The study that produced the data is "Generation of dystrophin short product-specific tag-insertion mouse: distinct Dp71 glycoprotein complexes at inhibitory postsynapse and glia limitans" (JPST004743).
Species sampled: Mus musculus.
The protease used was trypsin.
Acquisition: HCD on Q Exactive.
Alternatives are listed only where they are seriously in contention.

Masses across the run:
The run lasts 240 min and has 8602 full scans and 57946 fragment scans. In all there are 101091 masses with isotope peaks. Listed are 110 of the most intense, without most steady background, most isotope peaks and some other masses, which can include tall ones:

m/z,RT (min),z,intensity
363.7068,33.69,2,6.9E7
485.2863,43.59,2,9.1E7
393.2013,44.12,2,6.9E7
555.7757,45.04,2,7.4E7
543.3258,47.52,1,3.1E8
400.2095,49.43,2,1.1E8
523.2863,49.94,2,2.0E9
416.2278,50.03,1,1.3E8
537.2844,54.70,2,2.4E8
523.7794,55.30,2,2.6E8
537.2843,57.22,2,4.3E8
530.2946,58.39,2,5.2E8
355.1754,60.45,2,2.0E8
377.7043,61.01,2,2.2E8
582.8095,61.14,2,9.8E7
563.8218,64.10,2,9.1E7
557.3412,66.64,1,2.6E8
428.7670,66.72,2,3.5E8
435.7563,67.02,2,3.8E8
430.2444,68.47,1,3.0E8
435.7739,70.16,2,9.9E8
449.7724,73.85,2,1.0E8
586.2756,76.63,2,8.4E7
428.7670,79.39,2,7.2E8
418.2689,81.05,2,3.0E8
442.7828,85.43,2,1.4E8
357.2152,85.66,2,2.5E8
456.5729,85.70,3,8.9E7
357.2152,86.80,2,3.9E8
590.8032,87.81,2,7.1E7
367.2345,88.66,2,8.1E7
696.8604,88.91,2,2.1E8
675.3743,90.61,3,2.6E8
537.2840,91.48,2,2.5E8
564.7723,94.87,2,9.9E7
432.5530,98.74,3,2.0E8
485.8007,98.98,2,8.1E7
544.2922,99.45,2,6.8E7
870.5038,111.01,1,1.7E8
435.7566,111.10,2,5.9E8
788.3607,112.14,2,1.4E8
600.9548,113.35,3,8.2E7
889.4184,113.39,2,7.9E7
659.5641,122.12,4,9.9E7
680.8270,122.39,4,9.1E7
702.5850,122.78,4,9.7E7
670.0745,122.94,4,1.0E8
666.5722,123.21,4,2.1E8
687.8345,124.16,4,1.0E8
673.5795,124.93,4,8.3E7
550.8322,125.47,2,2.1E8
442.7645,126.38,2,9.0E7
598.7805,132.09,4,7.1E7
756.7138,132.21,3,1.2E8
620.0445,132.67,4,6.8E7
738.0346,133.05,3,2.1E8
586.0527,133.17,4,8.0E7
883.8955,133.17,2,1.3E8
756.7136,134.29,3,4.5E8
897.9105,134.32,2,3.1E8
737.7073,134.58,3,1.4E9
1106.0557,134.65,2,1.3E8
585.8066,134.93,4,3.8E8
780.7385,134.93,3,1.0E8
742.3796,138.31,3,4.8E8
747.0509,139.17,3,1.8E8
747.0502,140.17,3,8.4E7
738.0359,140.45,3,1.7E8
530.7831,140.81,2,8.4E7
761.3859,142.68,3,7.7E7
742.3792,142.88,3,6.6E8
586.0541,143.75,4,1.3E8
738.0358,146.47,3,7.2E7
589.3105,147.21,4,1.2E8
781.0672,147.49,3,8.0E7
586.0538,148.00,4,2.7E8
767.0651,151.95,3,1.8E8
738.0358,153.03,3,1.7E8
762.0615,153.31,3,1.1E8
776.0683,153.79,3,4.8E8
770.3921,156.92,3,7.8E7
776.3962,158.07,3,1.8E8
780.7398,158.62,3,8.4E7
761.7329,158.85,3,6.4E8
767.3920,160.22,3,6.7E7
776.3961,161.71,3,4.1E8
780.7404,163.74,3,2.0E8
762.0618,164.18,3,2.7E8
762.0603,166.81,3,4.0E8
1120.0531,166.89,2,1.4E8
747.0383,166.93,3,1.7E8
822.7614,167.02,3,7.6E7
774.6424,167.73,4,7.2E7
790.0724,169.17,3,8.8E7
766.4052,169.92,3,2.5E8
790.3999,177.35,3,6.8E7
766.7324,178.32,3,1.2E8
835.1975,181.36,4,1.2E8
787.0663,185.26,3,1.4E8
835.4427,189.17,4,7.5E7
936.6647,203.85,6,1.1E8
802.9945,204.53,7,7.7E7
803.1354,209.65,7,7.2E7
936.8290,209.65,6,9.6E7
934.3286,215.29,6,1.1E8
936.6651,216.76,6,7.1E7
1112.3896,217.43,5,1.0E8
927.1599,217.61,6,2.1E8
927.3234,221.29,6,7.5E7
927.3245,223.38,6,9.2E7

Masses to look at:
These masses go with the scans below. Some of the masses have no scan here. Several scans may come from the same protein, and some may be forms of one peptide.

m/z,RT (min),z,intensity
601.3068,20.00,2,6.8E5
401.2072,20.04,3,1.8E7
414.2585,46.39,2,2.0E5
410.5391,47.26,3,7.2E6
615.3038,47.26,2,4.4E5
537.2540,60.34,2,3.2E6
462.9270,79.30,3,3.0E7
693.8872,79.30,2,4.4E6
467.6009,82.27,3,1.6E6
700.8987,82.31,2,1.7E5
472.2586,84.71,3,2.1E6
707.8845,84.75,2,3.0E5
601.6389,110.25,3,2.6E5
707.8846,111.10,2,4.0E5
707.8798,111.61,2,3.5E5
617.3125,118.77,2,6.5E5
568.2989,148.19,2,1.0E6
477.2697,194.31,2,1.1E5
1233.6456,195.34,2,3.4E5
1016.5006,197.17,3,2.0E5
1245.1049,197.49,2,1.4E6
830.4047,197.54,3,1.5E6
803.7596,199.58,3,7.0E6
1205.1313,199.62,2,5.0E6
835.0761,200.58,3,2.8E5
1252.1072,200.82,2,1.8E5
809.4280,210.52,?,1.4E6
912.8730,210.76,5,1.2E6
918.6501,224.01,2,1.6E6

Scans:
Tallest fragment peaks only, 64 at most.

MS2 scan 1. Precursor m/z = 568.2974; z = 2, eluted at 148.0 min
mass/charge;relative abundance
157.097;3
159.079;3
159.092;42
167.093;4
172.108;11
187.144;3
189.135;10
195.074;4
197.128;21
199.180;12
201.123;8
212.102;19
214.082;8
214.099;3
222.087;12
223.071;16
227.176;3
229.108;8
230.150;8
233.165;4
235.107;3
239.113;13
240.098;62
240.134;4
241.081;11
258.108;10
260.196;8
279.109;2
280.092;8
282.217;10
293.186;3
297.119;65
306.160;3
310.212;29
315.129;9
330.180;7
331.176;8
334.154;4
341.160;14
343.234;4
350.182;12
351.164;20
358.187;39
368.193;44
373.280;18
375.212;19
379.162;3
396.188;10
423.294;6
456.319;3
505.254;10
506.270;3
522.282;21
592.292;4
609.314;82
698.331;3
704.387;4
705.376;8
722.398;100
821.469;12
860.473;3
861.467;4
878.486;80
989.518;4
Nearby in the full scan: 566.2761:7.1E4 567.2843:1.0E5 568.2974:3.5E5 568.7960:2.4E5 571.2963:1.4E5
Candidate: EQGVLSFWR[Methyl]
Confidence: 0.90
Interpreted peaks:
157.10  internal-GV
159.09  immonium W
172.11  y1-17
189.14  y1
201.12  internal-LS
235.11  internal-SF
240.10  b2-18
241.08  b2-17
258.11  b2
297.12  b3-18
306.16  internal-FW-28
315.13  b3
334.15  internal-FW
358.19  y2-17
375.21  y2
396.19  b4-18
505.25  y3-17
522.28  y3
592.29  y4-17
609.31  y4
704.39  y5-18
705.38  y5-17
722.40  y5
821.47  y6
860.47  y7-18
861.47  y7-17
878.49  y7
989.52  y8-17

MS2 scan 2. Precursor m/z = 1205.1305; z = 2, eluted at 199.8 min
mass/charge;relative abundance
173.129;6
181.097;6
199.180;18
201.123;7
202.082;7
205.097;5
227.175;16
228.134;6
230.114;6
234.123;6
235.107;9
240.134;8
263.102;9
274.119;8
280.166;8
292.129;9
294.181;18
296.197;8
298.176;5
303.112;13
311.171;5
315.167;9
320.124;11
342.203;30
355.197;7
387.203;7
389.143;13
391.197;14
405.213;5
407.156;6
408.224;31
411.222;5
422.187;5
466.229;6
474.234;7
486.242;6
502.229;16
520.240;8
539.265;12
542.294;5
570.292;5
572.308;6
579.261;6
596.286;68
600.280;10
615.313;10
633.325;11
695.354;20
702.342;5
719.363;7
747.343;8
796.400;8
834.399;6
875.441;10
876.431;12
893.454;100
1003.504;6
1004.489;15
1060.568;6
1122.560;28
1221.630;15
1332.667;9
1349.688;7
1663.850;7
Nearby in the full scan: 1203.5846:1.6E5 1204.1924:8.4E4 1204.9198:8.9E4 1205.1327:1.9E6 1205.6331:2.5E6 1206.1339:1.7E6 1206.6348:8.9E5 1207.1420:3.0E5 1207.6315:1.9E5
Candidate: LLDFGSLSNLQVTQPTVGMNFK
Confidence: 0.99
Interpreted peaks:
173.13  internal-SL-28
199.18  a2
201.12  internal-SL
202.08  internal-SN
205.10  internal-FG
227.18  b2
228.13  internal-NL
230.11  internal-TQ
235.11  internal-DF-28
263.10  internal-DF
274.12  internal-FGS-18
280.17  internal-PTV-18
292.13  internal-FGS
294.18  y2
298.18  internal-PTV
303.11  internal-GMN
315.17  internal-LSN
320.12  internal-DFG
342.20  b3
355.20  internal-PTVG
391.20  y3-17
405.21  internal-FGSL
407.16  internal-DFGS
408.22  y3
486.24  internal-PTVGM
539.27  y4
579.26  y5-17
596.29  y5
600.28  internal-PTVGMN
615.31  b6-18
633.33  b6
695.35  y6
796.40  y7
875.44  y8-18
876.43  y8-17
893.45  y8
1003.50  y9-18
1004.49  y9-17
1060.57  b10
1122.56  y10
1221.63  y11
1332.67  y12-17
1349.69  y12
1663.85  y15

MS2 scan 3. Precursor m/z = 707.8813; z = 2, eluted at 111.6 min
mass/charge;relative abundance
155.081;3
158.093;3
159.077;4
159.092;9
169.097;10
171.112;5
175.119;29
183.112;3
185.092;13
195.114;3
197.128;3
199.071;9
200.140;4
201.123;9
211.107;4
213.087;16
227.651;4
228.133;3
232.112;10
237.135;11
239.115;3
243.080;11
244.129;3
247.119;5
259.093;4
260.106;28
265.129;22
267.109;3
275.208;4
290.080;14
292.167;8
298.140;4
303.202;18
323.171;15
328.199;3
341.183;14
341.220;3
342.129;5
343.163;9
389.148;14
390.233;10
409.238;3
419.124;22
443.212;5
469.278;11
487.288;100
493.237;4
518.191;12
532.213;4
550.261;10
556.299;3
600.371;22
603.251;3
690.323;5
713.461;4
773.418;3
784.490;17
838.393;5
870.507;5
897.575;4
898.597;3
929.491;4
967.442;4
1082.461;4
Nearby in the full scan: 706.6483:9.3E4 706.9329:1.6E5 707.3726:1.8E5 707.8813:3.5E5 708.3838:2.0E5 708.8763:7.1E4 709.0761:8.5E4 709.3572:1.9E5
Candidate: VC[Carbamidomethyl]EEIAIIPS[Formyl]KK
Confidence: 0.60
Other possibilities: VC[Carbamidomethyl]EEIAIIPSK[Formyl]K (0.25); VC[Carbamidomethyl]EEIAIIPSKK[Formyl] (0.05)
The site of the modification is ambiguous.
Interpreted peaks, assuming the first:
232.11  a2
260.11  b2
275.21  y2
323.17  internal-PS[Formyl]K-18
341.18  internal-PS[Formyl]K
389.15  b3
390.23  y3
419.12  internal-C[Carbamidomethyl]EE
443.21  internal-EEIA
469.28  y4-18
487.29  y4
518.19  b4
600.37  y5
713.46  y6
784.49  y7
897.58  y8

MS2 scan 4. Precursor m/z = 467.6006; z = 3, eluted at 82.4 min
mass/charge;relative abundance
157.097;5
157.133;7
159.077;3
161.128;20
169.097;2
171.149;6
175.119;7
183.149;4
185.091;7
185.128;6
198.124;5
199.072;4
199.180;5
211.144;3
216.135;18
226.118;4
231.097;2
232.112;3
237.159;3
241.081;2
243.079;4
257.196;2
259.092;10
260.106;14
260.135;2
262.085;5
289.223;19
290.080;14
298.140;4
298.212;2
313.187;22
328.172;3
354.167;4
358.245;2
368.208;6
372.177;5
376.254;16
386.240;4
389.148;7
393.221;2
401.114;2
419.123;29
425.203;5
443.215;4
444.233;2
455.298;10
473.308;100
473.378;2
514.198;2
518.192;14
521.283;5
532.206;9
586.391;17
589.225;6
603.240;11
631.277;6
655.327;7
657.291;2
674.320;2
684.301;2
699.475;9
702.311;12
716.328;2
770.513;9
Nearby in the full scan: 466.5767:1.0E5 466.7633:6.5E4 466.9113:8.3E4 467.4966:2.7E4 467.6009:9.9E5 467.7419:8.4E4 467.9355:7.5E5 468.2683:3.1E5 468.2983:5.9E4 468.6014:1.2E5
Candidate: VC[Carbamidomethyl]EEIAIIPSK[Methyl]K
Confidence: 0.55
Other possibilities: VC[Carbamidomethyl]EEIAIIPSKK[Methyl] (0.30)
The site of the modification is ambiguous.
Interpreted peaks, assuming the first:
157.10  internal-PS-28
157.13  internal-IA-28
183.15  internal-IP-28
185.09  internal-PS
185.13  internal-IA
211.14  internal-IP
231.10  internal-EE-28
232.11  a2
237.16  y4^2
241.08  internal-EE-18
259.09  internal-EE
260.11  b2
262.09  internal-C[Carbamidomethyl]E-28
289.22  y2
290.08  internal-C[Carbamidomethyl]E
298.21  internal-IAI
354.17  internal-EEI-18
358.25  y3-18
372.18  internal-EEI
376.25  y3
389.15  b3
401.11  internal-C[Carbamidomethyl]EE-18
419.12  internal-C[Carbamidomethyl]EE
443.22  internal-EEIA
455.30  y4-18
473.31  y4
518.19  b4
532.21  internal-C[Carbamidomethyl]EEI
586.39  y5
631.28  b5
674.32  a6
684.30  b6-18
699.48  y6
702.31  b6
770.51  y7

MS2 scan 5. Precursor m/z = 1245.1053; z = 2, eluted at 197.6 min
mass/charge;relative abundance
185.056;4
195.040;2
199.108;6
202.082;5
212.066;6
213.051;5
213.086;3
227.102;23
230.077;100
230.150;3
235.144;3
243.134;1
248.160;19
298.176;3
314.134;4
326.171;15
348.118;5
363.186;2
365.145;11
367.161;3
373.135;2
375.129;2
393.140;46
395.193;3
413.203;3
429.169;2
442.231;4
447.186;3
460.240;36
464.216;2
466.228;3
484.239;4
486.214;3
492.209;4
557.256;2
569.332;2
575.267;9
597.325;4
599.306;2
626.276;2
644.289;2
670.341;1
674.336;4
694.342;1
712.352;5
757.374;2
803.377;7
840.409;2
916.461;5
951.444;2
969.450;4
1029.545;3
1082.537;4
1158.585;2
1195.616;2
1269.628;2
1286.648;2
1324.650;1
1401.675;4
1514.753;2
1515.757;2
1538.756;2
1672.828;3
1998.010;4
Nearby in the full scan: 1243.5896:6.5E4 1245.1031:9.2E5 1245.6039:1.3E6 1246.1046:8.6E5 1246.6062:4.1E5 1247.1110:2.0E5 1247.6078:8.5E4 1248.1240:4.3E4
Candidate: DNYVPEVSALDQEIIEVDPDTK
Confidence: 0.99
Interpreted peaks:
199.11  internal-PE-28
202.08  a2
212.07  b2-18
213.05  b2-17
213.09  internal-DP
227.10  internal-PE
230.08  b2
230.15  y2-18
243.13  internal-EI
248.16  y2
314.13  internal-PDT
326.17  internal-VPE
363.19  y3
365.15  a3
373.14  internal-DQE
375.13  b3-18
393.14  b3
413.20  internal-PEVS
442.23  y4-18
460.24  y4
464.22  a4
484.24  internal-PEVSA
492.21  b4
557.26  y5-18
575.27  y5
597.33  internal-PEVSAL
674.34  y6
803.38  y7
916.46  y8
1029.55  y9
1158.59  y10
1269.63  y11-17
1286.65  y11
1401.68  y12
1514.75  y13
1515.76  y13+i
1672.83  y15

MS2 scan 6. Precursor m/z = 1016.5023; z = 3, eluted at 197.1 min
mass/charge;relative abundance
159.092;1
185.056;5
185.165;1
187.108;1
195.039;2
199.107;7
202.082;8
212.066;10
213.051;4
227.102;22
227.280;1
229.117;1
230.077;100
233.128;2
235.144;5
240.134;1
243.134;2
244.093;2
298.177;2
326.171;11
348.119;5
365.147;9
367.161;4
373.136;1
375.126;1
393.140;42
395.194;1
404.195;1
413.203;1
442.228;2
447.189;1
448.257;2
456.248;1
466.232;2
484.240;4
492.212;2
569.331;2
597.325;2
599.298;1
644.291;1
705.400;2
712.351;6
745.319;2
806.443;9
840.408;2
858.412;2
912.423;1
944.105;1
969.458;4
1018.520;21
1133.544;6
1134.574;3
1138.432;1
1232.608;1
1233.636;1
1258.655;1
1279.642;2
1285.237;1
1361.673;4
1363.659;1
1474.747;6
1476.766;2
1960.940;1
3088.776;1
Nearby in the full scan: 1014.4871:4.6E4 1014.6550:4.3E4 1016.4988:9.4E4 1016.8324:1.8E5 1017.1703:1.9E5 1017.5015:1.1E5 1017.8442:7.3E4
Candidate: DNYVPEVSALDQEIIEVDPDTKEM[Carbamidomethyl]LK
Confidence: 0.35
Interpreted peaks:
187.11  internal-VS
199.11  internal-PE-28
202.08  a2
212.07  b2-18
213.05  b2-17
227.10  internal-PE
229.12  internal-EV
230.08  b2
243.13  internal-EI
244.09  internal-DQ
326.17  internal-VPE
365.15  a3
373.14  internal-DQE
375.13  b3-18
393.14  b3
413.20  internal-PEVS
442.23  internal-PDTK
448.26  y3
484.24  internal-PEVSA
492.21  b4
597.33  internal-PEVSAL
705.40  y5
806.44  y6
1018.52  y8
1133.54  y9
1232.61  y10
1361.67  y11
1474.75  y12

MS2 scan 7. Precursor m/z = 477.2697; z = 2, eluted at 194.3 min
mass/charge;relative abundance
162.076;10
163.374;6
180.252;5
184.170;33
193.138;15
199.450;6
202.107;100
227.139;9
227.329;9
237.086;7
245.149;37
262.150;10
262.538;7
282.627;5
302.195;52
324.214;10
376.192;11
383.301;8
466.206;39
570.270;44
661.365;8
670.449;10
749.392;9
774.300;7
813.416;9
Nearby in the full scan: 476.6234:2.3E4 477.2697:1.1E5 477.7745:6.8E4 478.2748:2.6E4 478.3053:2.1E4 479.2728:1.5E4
Candidate: KALAGHGGSR
Confidence: 0.40
Interpreted peaks:
262.15  y2
376.19  y4
570.27  y6

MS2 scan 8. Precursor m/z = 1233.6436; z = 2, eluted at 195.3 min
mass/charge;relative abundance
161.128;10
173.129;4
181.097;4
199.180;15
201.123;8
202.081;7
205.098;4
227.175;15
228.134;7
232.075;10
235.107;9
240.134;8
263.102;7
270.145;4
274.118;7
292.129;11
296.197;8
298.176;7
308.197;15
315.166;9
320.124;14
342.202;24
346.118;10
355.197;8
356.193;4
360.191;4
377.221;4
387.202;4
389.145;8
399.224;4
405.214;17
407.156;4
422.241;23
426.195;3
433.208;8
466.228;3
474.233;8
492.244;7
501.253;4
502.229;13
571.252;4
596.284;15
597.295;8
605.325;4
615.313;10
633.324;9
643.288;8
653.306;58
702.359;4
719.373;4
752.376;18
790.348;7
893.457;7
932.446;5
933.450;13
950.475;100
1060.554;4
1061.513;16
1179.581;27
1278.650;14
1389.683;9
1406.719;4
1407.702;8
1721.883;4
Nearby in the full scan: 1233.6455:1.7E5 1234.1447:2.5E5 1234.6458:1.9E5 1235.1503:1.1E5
Candidate: LLDFGSLSNLQVTQPTVGM[Carbamidomethyl]NFK
Confidence: 0.35
Interpreted peaks:
173.13  internal-SL-28
199.18  a2
201.12  internal-SL
202.08  internal-SN
205.10  internal-FG
227.18  b2
228.13  internal-NL
235.11  internal-DF-28
263.10  internal-DF
274.12  internal-FGS-18
292.13  internal-FGS
298.18  internal-PTV
315.17  internal-LSN
320.12  internal-DFG
342.20  b3
355.20  internal-PTVG
356.19  internal-NLQ
405.21  internal-FGSL
407.16  internal-DFGS
433.21  internal-LDFG
596.28  y4
605.33  a6
615.31  b6-18
633.32  b6
653.31  y5
752.38  y6
933.45  y8-17
950.48  y8
1061.51  y9-17
1179.58  y10
1278.65  y11
1389.68  y12-17
1406.72  y12

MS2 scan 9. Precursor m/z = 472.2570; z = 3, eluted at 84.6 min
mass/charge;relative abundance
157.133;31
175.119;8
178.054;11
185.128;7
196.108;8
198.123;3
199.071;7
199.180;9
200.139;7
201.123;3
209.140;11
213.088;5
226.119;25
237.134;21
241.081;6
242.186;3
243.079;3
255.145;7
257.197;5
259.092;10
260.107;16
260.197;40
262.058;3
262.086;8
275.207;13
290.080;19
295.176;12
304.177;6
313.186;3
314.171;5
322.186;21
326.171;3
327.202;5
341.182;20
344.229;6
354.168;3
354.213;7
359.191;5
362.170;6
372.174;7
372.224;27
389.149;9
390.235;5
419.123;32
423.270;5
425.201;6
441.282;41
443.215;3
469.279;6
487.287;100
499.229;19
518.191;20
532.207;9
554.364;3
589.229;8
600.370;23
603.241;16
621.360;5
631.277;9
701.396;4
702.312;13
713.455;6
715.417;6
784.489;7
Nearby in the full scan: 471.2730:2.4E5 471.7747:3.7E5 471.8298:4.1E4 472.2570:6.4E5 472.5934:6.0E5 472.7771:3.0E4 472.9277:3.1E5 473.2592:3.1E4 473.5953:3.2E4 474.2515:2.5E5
Candidate: VC[Carbamidomethyl]EEIAIIPS[Formyl]KK
Confidence: 0.60
Other possibilities: VC[Carbamidomethyl]EEIAIIPSK[Formyl]K (0.25)
The site of the modification is ambiguous.
Interpreted peaks, assuming the first:
257.20  y2-18
260.11  b2
275.21  y2
314.17  internal-EIA
326.17  internal-IPS[Formyl]
341.18  internal-PS[Formyl]K
354.17  internal-EEI-18
372.17  internal-EEI
372.22  y3-18
389.15  b3
390.24  y3
419.12  internal-C[Carbamidomethyl]EE
443.22  internal-EEIA
469.28  y4-18
487.29  y4
518.19  b4
532.21  internal-C[Carbamidomethyl]EEI
600.37  y5
631.28  b5
702.31  b6
713.46  y6
784.49  y7

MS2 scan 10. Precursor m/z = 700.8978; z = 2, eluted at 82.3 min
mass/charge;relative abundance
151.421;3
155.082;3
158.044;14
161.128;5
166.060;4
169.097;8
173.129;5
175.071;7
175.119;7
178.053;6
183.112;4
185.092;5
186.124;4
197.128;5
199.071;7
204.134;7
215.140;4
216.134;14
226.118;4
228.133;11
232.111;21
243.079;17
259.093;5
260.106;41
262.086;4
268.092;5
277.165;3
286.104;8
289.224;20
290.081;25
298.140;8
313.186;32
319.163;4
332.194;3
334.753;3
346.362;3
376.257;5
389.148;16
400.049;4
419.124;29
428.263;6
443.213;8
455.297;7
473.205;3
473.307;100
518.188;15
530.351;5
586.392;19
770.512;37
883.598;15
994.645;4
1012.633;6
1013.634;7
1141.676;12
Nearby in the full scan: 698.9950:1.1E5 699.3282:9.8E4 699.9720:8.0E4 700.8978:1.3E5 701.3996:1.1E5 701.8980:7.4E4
Candidate: VC[Carbamidomethyl]EEIAIIPSKK[Methyl]
Confidence: 0.65
Other possibilities: VC[Carbamidomethyl]EEIAIIPSK[Methyl]K (0.25)
The site of the modification is ambiguous.
Interpreted peaks, assuming the first:
161.13  y1
185.09  internal-PS
216.13  internal-SK
232.11  a2
259.09  internal-EE
260.11  b2
262.09  internal-C[Carbamidomethyl]E-28
289.22  y2
290.08  internal-C[Carbamidomethyl]E
313.19  internal-PSK
376.26  y3
389.15  b3
419.12  internal-C[Carbamidomethyl]EE
443.21  internal-EEIA
455.30  y4-18
473.31  y4
518.19  b4
586.39  y5
770.51  y7
883.60  y8
1012.63  y9
1013.63  y9+i
1141.68  y10

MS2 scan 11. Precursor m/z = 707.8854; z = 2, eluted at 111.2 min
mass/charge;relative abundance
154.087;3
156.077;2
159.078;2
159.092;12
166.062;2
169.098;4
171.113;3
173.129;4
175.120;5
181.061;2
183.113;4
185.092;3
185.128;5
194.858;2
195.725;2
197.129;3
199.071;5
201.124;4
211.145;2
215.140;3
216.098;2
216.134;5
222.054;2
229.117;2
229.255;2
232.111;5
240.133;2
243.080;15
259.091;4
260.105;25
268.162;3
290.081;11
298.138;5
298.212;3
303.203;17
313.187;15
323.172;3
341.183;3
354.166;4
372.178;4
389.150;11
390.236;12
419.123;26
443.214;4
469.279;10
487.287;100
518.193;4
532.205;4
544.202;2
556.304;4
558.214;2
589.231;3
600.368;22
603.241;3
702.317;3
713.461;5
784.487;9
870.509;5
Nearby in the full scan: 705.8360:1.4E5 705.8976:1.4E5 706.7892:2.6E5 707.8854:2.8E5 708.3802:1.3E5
Candidate: VC[Carbamidomethyl]EEIAIIPSK[Formyl]K
Confidence: 0.60
Other possibilities: VC[Carbamidomethyl]EEIAIIPSKK[Formyl] (0.20); VC[Carbamidomethyl]EEIAIIPS[Formyl]KK (0.10)
The site of the modification is ambiguous.
Interpreted peaks, assuming the first:
185.09  internal-PS
185.13  internal-IA
211.15  internal-IP
232.11  a2
259.09  internal-EE
260.11  b2
290.08  internal-C[Carbamidomethyl]E
298.21  internal-IAI
303.20  y2
323.17  internal-PSK[Formyl]-18
341.18  internal-PSK[Formyl]
354.17  internal-EEI-18
372.18  internal-EEI
389.15  b3
390.24  y3
419.12  internal-C[Carbamidomethyl]EE
443.21  internal-EEIA
469.28  y4-18
487.29  y4
518.19  b4
532.21  internal-C[Carbamidomethyl]EEI
600.37  y5
702.32  b6
713.46  y6
784.49  y7

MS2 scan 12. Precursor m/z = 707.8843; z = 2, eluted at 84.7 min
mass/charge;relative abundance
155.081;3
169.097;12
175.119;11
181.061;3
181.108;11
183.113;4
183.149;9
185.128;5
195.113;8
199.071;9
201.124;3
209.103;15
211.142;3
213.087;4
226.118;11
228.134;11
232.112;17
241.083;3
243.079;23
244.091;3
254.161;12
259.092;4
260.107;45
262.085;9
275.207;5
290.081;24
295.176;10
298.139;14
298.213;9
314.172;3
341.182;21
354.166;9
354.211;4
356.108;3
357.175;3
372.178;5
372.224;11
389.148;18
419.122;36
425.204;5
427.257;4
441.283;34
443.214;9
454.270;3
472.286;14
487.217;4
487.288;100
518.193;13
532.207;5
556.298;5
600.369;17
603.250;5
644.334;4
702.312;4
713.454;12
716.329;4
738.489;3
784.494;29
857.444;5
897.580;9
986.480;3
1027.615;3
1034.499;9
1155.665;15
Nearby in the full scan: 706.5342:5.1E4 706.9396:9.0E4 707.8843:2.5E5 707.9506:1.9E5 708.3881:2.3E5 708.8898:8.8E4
Candidate: VC[Carbamidomethyl]EEIAIIPS[Formyl]KK
Confidence: 0.80
Other possibilities: VC[Carbamidomethyl]EEIAIIPSKK[Formyl] (0.05)
The site of the modification is ambiguous.
Interpreted peaks, assuming the first:
183.15  internal-IP-28
185.13  internal-IA
211.14  internal-IP
213.09  internal-PS[Formyl]
232.11  a2
241.08  internal-EE-18
259.09  internal-EE
260.11  b2
262.09  internal-C[Carbamidomethyl]E-28
275.21  y2
290.08  internal-C[Carbamidomethyl]E
298.21  internal-IAI
314.17  internal-EIA
341.18  internal-PS[Formyl]K
354.17  internal-EEI-18
372.18  internal-EEI
372.22  y3-18
389.15  b3
419.12  internal-C[Carbamidomethyl]EE
427.26  internal-EIAI
443.21  internal-EEIA
454.27  internal-IPS[Formyl]K
487.29  y4
518.19  b4
532.21  internal-C[Carbamidomethyl]EEI
600.37  y5
702.31  b6
713.45  y6
784.49  y7
897.58  y8
1155.67  y10

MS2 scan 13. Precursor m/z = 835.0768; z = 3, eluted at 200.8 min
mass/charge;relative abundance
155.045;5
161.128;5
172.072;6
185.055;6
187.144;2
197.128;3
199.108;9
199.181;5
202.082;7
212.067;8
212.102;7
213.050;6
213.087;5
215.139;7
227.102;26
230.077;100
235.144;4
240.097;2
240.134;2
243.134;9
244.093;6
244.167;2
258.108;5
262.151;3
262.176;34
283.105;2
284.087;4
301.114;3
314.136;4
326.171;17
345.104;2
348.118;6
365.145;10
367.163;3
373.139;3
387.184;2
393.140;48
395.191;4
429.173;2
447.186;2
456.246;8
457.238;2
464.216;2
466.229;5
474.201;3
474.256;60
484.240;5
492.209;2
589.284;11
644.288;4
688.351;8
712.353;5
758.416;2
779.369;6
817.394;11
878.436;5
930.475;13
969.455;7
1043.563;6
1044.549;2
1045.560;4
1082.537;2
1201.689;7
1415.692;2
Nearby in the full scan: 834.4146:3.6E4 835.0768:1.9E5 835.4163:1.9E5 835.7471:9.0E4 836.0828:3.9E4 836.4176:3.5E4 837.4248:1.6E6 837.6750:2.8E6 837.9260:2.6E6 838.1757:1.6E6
Candidate: no reliable match

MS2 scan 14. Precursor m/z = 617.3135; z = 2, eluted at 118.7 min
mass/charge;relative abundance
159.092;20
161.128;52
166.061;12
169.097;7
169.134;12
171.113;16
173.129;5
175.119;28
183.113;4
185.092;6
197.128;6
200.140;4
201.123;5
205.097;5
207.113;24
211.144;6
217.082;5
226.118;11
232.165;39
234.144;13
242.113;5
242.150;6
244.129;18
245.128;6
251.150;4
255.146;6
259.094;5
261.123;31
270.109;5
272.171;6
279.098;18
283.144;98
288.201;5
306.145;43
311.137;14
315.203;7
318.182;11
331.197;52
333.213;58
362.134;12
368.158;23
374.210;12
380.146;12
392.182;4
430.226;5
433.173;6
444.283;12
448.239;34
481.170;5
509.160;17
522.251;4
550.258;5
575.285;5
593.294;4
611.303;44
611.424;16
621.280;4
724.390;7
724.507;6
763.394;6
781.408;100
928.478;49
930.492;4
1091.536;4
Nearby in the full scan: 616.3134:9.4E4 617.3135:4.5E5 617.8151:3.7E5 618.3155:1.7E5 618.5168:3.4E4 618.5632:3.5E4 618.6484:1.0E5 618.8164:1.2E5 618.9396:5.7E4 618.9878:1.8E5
Candidate: unidentified

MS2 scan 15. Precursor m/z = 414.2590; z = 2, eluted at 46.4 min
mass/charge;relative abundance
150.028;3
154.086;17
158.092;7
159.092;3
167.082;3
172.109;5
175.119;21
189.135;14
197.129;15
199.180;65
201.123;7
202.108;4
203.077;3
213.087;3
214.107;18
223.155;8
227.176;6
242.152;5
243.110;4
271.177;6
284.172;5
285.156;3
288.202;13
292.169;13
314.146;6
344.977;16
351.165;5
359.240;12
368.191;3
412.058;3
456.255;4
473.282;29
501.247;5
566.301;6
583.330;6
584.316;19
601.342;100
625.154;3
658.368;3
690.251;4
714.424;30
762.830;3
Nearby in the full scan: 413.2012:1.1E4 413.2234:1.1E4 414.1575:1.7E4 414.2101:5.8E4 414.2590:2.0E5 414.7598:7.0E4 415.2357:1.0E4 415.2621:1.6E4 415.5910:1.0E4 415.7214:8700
Candidate: ILQANIR
Confidence: 0.95
Interpreted peaks:
158.09  y1-17
175.12  y1
199.18  a2
227.18  b2
242.15  internal-LQ
271.18  y2-17
288.20  y2
314.15  internal-QAN
456.26  y4-17
473.28  y4
584.32  y5-17
601.34  y5
714.42  y6

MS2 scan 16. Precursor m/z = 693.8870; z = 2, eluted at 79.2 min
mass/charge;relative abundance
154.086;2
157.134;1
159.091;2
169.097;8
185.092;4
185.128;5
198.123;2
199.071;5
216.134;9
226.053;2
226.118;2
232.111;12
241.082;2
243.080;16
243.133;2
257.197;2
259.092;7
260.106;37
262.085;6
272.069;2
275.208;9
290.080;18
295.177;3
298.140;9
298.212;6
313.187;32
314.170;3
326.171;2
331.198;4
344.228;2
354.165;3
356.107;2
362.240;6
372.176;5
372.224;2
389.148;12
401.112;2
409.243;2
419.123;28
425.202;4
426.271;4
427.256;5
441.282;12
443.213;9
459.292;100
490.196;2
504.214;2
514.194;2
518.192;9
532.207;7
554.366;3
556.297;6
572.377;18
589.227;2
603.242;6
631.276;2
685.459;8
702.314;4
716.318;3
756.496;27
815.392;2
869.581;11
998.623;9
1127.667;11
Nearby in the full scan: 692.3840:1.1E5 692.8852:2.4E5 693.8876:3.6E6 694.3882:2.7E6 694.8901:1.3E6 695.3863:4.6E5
Candidate: VC[Carbamidomethyl]EEIAIIPSKK
Confidence: 0.99
Interpreted peaks:
157.13  internal-IA-28
185.09  internal-PS
185.13  internal-IA
198.12  internal-SK-18
216.13  internal-SK
232.11  a2
241.08  internal-EE-18
243.13  internal-EI
257.20  y2-18
259.09  internal-EE
260.11  b2
262.09  internal-C[Carbamidomethyl]E-28
272.07  internal-C[Carbamidomethyl]E-18
275.21  y2
290.08  internal-C[Carbamidomethyl]E
295.18  internal-PSK-18
298.21  internal-IAI
313.19  internal-PSK
314.17  internal-EIA
344.23  y3-18
354.17  internal-EEI-18
362.24  y3
372.18  internal-EEI
389.15  b3
401.11  internal-C[Carbamidomethyl]EE-18
419.12  internal-C[Carbamidomethyl]EE
426.27  internal-IPSK
427.26  internal-EIAI
441.28  y4-18
443.21  internal-EEIA
459.29  y4
490.20  a4
518.19  b4
532.21  internal-C[Carbamidomethyl]EEI
554.37  y5-18
572.38  y5
631.28  b5
685.46  y6
702.31  b6
756.50  y7
815.39  b7
869.58  y8
998.62  y9
1127.67  y10

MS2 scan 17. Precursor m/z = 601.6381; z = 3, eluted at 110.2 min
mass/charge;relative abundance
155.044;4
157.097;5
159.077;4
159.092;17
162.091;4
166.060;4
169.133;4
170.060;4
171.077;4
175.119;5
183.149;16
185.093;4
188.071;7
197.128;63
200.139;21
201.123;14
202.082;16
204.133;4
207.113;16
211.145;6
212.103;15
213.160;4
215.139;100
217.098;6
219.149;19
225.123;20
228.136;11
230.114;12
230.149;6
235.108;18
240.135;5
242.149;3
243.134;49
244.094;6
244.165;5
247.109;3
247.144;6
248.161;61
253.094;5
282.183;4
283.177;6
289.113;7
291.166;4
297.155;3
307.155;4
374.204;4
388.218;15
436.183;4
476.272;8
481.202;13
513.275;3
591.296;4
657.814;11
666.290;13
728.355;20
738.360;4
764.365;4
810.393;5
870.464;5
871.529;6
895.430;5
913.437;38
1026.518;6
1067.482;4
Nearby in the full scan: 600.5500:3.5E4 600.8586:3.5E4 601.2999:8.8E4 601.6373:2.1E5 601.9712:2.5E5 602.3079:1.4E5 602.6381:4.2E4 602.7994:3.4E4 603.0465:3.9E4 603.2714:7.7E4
Candidate: ELVFSSNIGQHDLDTK
Confidence: 0.99
Interpreted peaks:
200.14  internal-NI-28
202.08  internal-SN
207.11  internal-FS-28
213.16  internal-LV
215.14  a2
217.10  internal-FS-18
219.15  internal-VF-28
225.12  b2-18
228.14  internal-NI
230.15  y2-18
235.11  internal-FS
243.13  b2
247.14  internal-VF
248.16  y2
253.09  internal-HD
289.11  internal-SSN
436.18  internal-FSSN
476.27  y4
481.20  internal-HDLD
591.30  y5
657.81  y12^2
728.36  y6
895.43  y8-18
913.44  y8
1026.52  y9

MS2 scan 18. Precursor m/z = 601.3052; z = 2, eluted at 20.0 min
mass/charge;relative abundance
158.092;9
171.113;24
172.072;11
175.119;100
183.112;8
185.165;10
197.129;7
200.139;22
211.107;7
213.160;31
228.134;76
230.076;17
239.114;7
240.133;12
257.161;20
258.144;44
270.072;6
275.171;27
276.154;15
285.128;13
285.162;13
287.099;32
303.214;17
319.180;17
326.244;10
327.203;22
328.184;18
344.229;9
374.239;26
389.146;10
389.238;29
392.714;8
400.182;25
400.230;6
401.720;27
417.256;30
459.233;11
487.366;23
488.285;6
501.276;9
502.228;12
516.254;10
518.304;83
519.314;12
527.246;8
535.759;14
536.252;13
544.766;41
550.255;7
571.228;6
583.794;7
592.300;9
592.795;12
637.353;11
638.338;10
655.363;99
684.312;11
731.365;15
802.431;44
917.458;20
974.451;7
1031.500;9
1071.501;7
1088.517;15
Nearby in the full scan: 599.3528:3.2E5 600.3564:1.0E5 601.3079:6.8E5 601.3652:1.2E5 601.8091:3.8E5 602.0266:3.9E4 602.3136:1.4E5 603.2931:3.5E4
Candidate: LGNDFHTNKR
Confidence: 0.99
Interpreted peaks:
158.09  y1-17
171.11  b2
172.07  internal-GN
175.12  y1
230.08  internal-ND
239.11  internal-HT
257.16  a3
287.10  internal-GND
303.21  y2
319.18  y5-18^2
328.18  y5^2
392.71  y6-18^2
400.18  b4
400.23  y3-17
401.72  y6^2
417.26  y3
459.23  y7^2
501.28  y4-17
516.25  y8^2
518.30  y4
535.76  y9-18^2
536.25  y9-17^2
544.77  y9^2
592.30  p-18^2
592.80  p-17^2
637.35  y5-18
638.34  y5-17
655.36  y5
684.31  b6
802.43  y6
917.46  y7
1031.50  y8
1071.50  y9-17
1088.52  y9

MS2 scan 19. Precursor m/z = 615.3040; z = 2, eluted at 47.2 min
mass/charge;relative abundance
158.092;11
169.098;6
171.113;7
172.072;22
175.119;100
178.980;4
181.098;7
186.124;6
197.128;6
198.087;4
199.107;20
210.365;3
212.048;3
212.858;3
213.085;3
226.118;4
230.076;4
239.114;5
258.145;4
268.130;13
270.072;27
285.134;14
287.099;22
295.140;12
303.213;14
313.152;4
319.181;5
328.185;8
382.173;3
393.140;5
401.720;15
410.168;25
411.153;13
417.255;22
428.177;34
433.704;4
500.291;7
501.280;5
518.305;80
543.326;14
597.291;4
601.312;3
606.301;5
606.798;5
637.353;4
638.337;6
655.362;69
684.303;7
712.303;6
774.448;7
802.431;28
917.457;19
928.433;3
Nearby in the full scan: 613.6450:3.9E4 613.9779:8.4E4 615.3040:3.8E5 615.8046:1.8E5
Relative to scan 18, the neutral mass is about 28.00 Da heavier. The peaks in common include that scan's y2, y3, y4, y5, y5^2, y6, y6^2 and y7. Shifted by that mass: scan 18's b2 to 199.11, b4 to 428.18, b6 to 712.30.
Candidate: [Formyl]-LGNDFHTNKR
Confidence: 0.90
Interpreted peaks:
158.09  y1-17
171.11  a2
172.07  internal-GN
175.12  y1
181.10  b2-18
199.11  b2
230.08  internal-ND
239.11  internal-HT
285.13  internal-FH
287.10  internal-GND
295.14  b3-18
303.21  y2
313.15  b3
319.18  y5-18^2
328.19  y5^2
401.72  y6^2
410.17  b4-18
411.15  b4-17
417.26  y3
428.18  b4
500.29  y4-18
501.28  y4-17
518.31  y4
606.30  p-18^2
606.80  p-18^2+i
637.35  y5-18
638.34  y5-17
655.36  y5
712.30  b6
802.43  y6
917.46  y7

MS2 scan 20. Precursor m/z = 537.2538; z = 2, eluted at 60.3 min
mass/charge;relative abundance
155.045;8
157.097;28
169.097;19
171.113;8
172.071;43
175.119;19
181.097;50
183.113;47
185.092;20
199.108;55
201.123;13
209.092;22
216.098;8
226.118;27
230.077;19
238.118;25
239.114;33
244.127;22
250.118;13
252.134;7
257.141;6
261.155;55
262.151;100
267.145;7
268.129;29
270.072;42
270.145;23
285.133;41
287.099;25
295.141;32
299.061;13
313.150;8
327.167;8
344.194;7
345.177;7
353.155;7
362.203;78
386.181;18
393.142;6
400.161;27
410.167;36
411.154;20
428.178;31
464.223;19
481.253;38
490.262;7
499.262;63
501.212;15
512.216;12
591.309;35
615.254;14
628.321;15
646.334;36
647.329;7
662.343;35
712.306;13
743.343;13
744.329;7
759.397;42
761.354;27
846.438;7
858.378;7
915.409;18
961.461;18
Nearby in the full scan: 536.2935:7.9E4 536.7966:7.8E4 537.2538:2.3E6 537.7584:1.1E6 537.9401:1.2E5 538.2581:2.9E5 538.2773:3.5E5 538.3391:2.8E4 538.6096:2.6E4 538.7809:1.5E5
Compared with scan 19, this peptide measures about 156.10 Da lighter. Shared peaks include scan 19's b2, b3, b4 and b6. Shifted by that mass: scan 19's y3 to 261.16 (y2 here), y4 to 362.20 (y3 here), y5 to 499.26 (y4 here), y6 to 646.33 (y5 here), y7 to 761.35 (y6 here).
Candidate: [Formyl]-LGNDFHTNK
Confidence: 0.90
Interpreted peaks:
171.11  a2
172.07  internal-GN
181.10  b2-18
199.11  b2
216.10  internal-TN
230.08  internal-ND
239.11  internal-HT
244.13  y2-17
257.14  internal-FH-28
261.16  y2
285.13  internal-FH
287.10  internal-GND
295.14  b3-18
313.15  b3
344.19  y3-18
345.18  y3-17
353.16  internal-HTN
362.20  y3
386.18  internal-FHT
400.16  internal-DFH
410.17  b4-18
411.15  b4-17
428.18  b4
481.25  y4-18
499.26  y4
501.21  internal-DFHT
628.32  y5-18
646.33  y5
712.31  b6
743.34  y6-18
744.33  y6-17
761.35  y6
858.38  y7-17

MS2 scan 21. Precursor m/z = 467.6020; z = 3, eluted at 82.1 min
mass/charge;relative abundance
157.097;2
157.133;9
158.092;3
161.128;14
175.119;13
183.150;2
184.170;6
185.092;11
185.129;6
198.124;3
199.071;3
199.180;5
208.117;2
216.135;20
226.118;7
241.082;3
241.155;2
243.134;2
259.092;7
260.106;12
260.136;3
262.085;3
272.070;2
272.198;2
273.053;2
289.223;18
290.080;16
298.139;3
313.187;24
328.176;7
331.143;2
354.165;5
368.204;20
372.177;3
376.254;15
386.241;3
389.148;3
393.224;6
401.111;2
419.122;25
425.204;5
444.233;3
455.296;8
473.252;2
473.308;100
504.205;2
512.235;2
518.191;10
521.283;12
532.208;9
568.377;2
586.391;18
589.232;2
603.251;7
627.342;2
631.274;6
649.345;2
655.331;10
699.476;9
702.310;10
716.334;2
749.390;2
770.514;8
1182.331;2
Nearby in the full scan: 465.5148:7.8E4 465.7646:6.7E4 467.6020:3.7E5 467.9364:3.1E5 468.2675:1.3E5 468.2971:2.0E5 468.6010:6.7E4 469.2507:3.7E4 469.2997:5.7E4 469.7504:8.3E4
Relative to scan 16, the neutral mass is about 14.02 Da heavier. The peaks in common include that scan's b2, b3, b4, b5 and b6. Moved by the same mass: scan 16's y3 to 376.25, y4 to 473.31, y5 to 586.39, y6 to 699.48, y7 to 770.51.
Candidate: VC[Carbamidomethyl]EEIAIIPSK[Methyl]K
Confidence: 0.55
Other possibilities: VC[Carbamidomethyl]EEIAIIPSKK[Methyl] (0.35)
The site of the modification is ambiguous.
Interpreted peaks, assuming the first:
157.10  internal-PS-28
157.13  internal-IA-28
185.09  internal-PS
185.13  internal-IA
241.08  internal-EE-18
243.13  internal-EI
259.09  internal-EE
260.11  b2
262.09  internal-C[Carbamidomethyl]E-28
272.07  internal-C[Carbamidomethyl]E-18
272.20  y2-17
289.22  y2
290.08  internal-C[Carbamidomethyl]E
354.17  internal-EEI-18
372.18  internal-EEI
376.25  y3
389.15  b3
401.11  internal-C[Carbamidomethyl]EE-18
419.12  internal-C[Carbamidomethyl]EE
455.30  y4-18
473.31  y4
518.19  b4
532.21  internal-C[Carbamidomethyl]EEI
568.38  y5-18
586.39  y5
631.27  b5
699.48  y6
702.31  b6
770.51  y7

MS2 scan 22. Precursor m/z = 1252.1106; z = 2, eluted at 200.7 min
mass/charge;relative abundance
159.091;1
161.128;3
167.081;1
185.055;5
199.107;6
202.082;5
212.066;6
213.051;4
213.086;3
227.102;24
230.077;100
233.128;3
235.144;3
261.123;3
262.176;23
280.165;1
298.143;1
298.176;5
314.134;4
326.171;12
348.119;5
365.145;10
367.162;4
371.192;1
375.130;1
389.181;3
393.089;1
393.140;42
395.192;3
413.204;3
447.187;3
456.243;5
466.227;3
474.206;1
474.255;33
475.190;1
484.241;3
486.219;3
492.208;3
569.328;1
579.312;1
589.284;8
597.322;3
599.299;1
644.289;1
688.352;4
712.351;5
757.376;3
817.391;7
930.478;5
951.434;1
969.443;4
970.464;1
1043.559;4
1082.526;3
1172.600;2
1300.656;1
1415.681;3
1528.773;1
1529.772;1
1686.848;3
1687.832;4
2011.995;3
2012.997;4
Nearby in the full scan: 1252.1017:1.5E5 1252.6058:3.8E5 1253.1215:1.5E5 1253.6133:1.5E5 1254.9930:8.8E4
Candidate: none found

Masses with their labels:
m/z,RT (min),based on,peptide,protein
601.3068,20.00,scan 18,LGNDFHTNKR,Rps17
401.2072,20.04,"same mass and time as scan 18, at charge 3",LGNDFHTNKR,Rps17
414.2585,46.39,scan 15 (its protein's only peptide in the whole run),ILQANIR,Npas2 (rests on one peptide)
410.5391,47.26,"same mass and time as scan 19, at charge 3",[Formyl]-LGNDFHTNKR,Rps17
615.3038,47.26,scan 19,[Formyl]-LGNDFHTNKR,Rps17
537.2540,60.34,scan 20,[Formyl]-LGNDFHTNK,Rps17
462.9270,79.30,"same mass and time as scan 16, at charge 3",VC[Carbamidomethyl]EEIAIIPSKK,Rps17
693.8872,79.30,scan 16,VC[Carbamidomethyl]EEIAIIPSKK,Rps17
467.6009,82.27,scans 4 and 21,VC[Carbamidomethyl]EEIAIIPSK[Methyl]K (site uncertain),Rps17
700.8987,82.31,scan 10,VC[Carbamidomethyl]EEIAIIPSKK[Methyl] (site uncertain),Rps17
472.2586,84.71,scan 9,VC[Carbamidomethyl]EEIAIIPS[Formyl]KK (site uncertain),Rps17
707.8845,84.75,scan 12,VC[Carbamidomethyl]EEIAIIPS[Formyl]KK (site uncertain),Rps17
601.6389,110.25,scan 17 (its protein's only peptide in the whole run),ELVFSSNIGQHDLDTK,Mtif3 (rests on one peptide)
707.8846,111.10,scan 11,VC[Carbamidomethyl]EEIAIIPSK[Formyl]K (site uncertain),Rps17
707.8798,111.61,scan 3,VC[Carbamidomethyl]EEIAIIPS[Formyl]KK (site uncertain),Rps17
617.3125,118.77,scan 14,unknown,-
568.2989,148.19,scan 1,EQGVLSFWR[Methyl],Slc25a5
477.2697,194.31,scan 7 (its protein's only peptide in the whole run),KALAGHGGSR (only a guess),"Nf1, if the peptide is right (rests on one peptide)"
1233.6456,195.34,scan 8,LLDFGSLSNLQVTQPTVGM[Carbamidomethyl]NFK (only a guess),"Rps17, if the peptide is right"
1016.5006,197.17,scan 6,DNYVPEVSALDQEIIEVDPDTKEM[Carbamidomethyl]LK (only a guess),"Rps17, if the peptide is right"
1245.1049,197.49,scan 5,DNYVPEVSALDQEIIEVDPDTK,Rps17
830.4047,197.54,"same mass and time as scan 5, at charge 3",DNYVPEVSALDQEIIEVDPDTK,Rps17
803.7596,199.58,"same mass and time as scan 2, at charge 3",LLDFGSLSNLQVTQPTVGMNFK,Rps17
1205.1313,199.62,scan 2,LLDFGSLSNLQVTQPTVGMNFK,Rps17
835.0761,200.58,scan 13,unknown,-
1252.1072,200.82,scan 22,unknown,-
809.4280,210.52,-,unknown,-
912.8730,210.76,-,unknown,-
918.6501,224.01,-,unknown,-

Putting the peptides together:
- Scans 2, 3, 4, 5, 9, 10, 11, 12, 16, 18, 19, 20 and 21: 5 peptides of Small ribosomal subunit protein eS17 (Rps17, P63276). These scans cover residues 24-45, 82-103 and 108-129 of its 135 residues. Scans 6 and 8 may belong here too.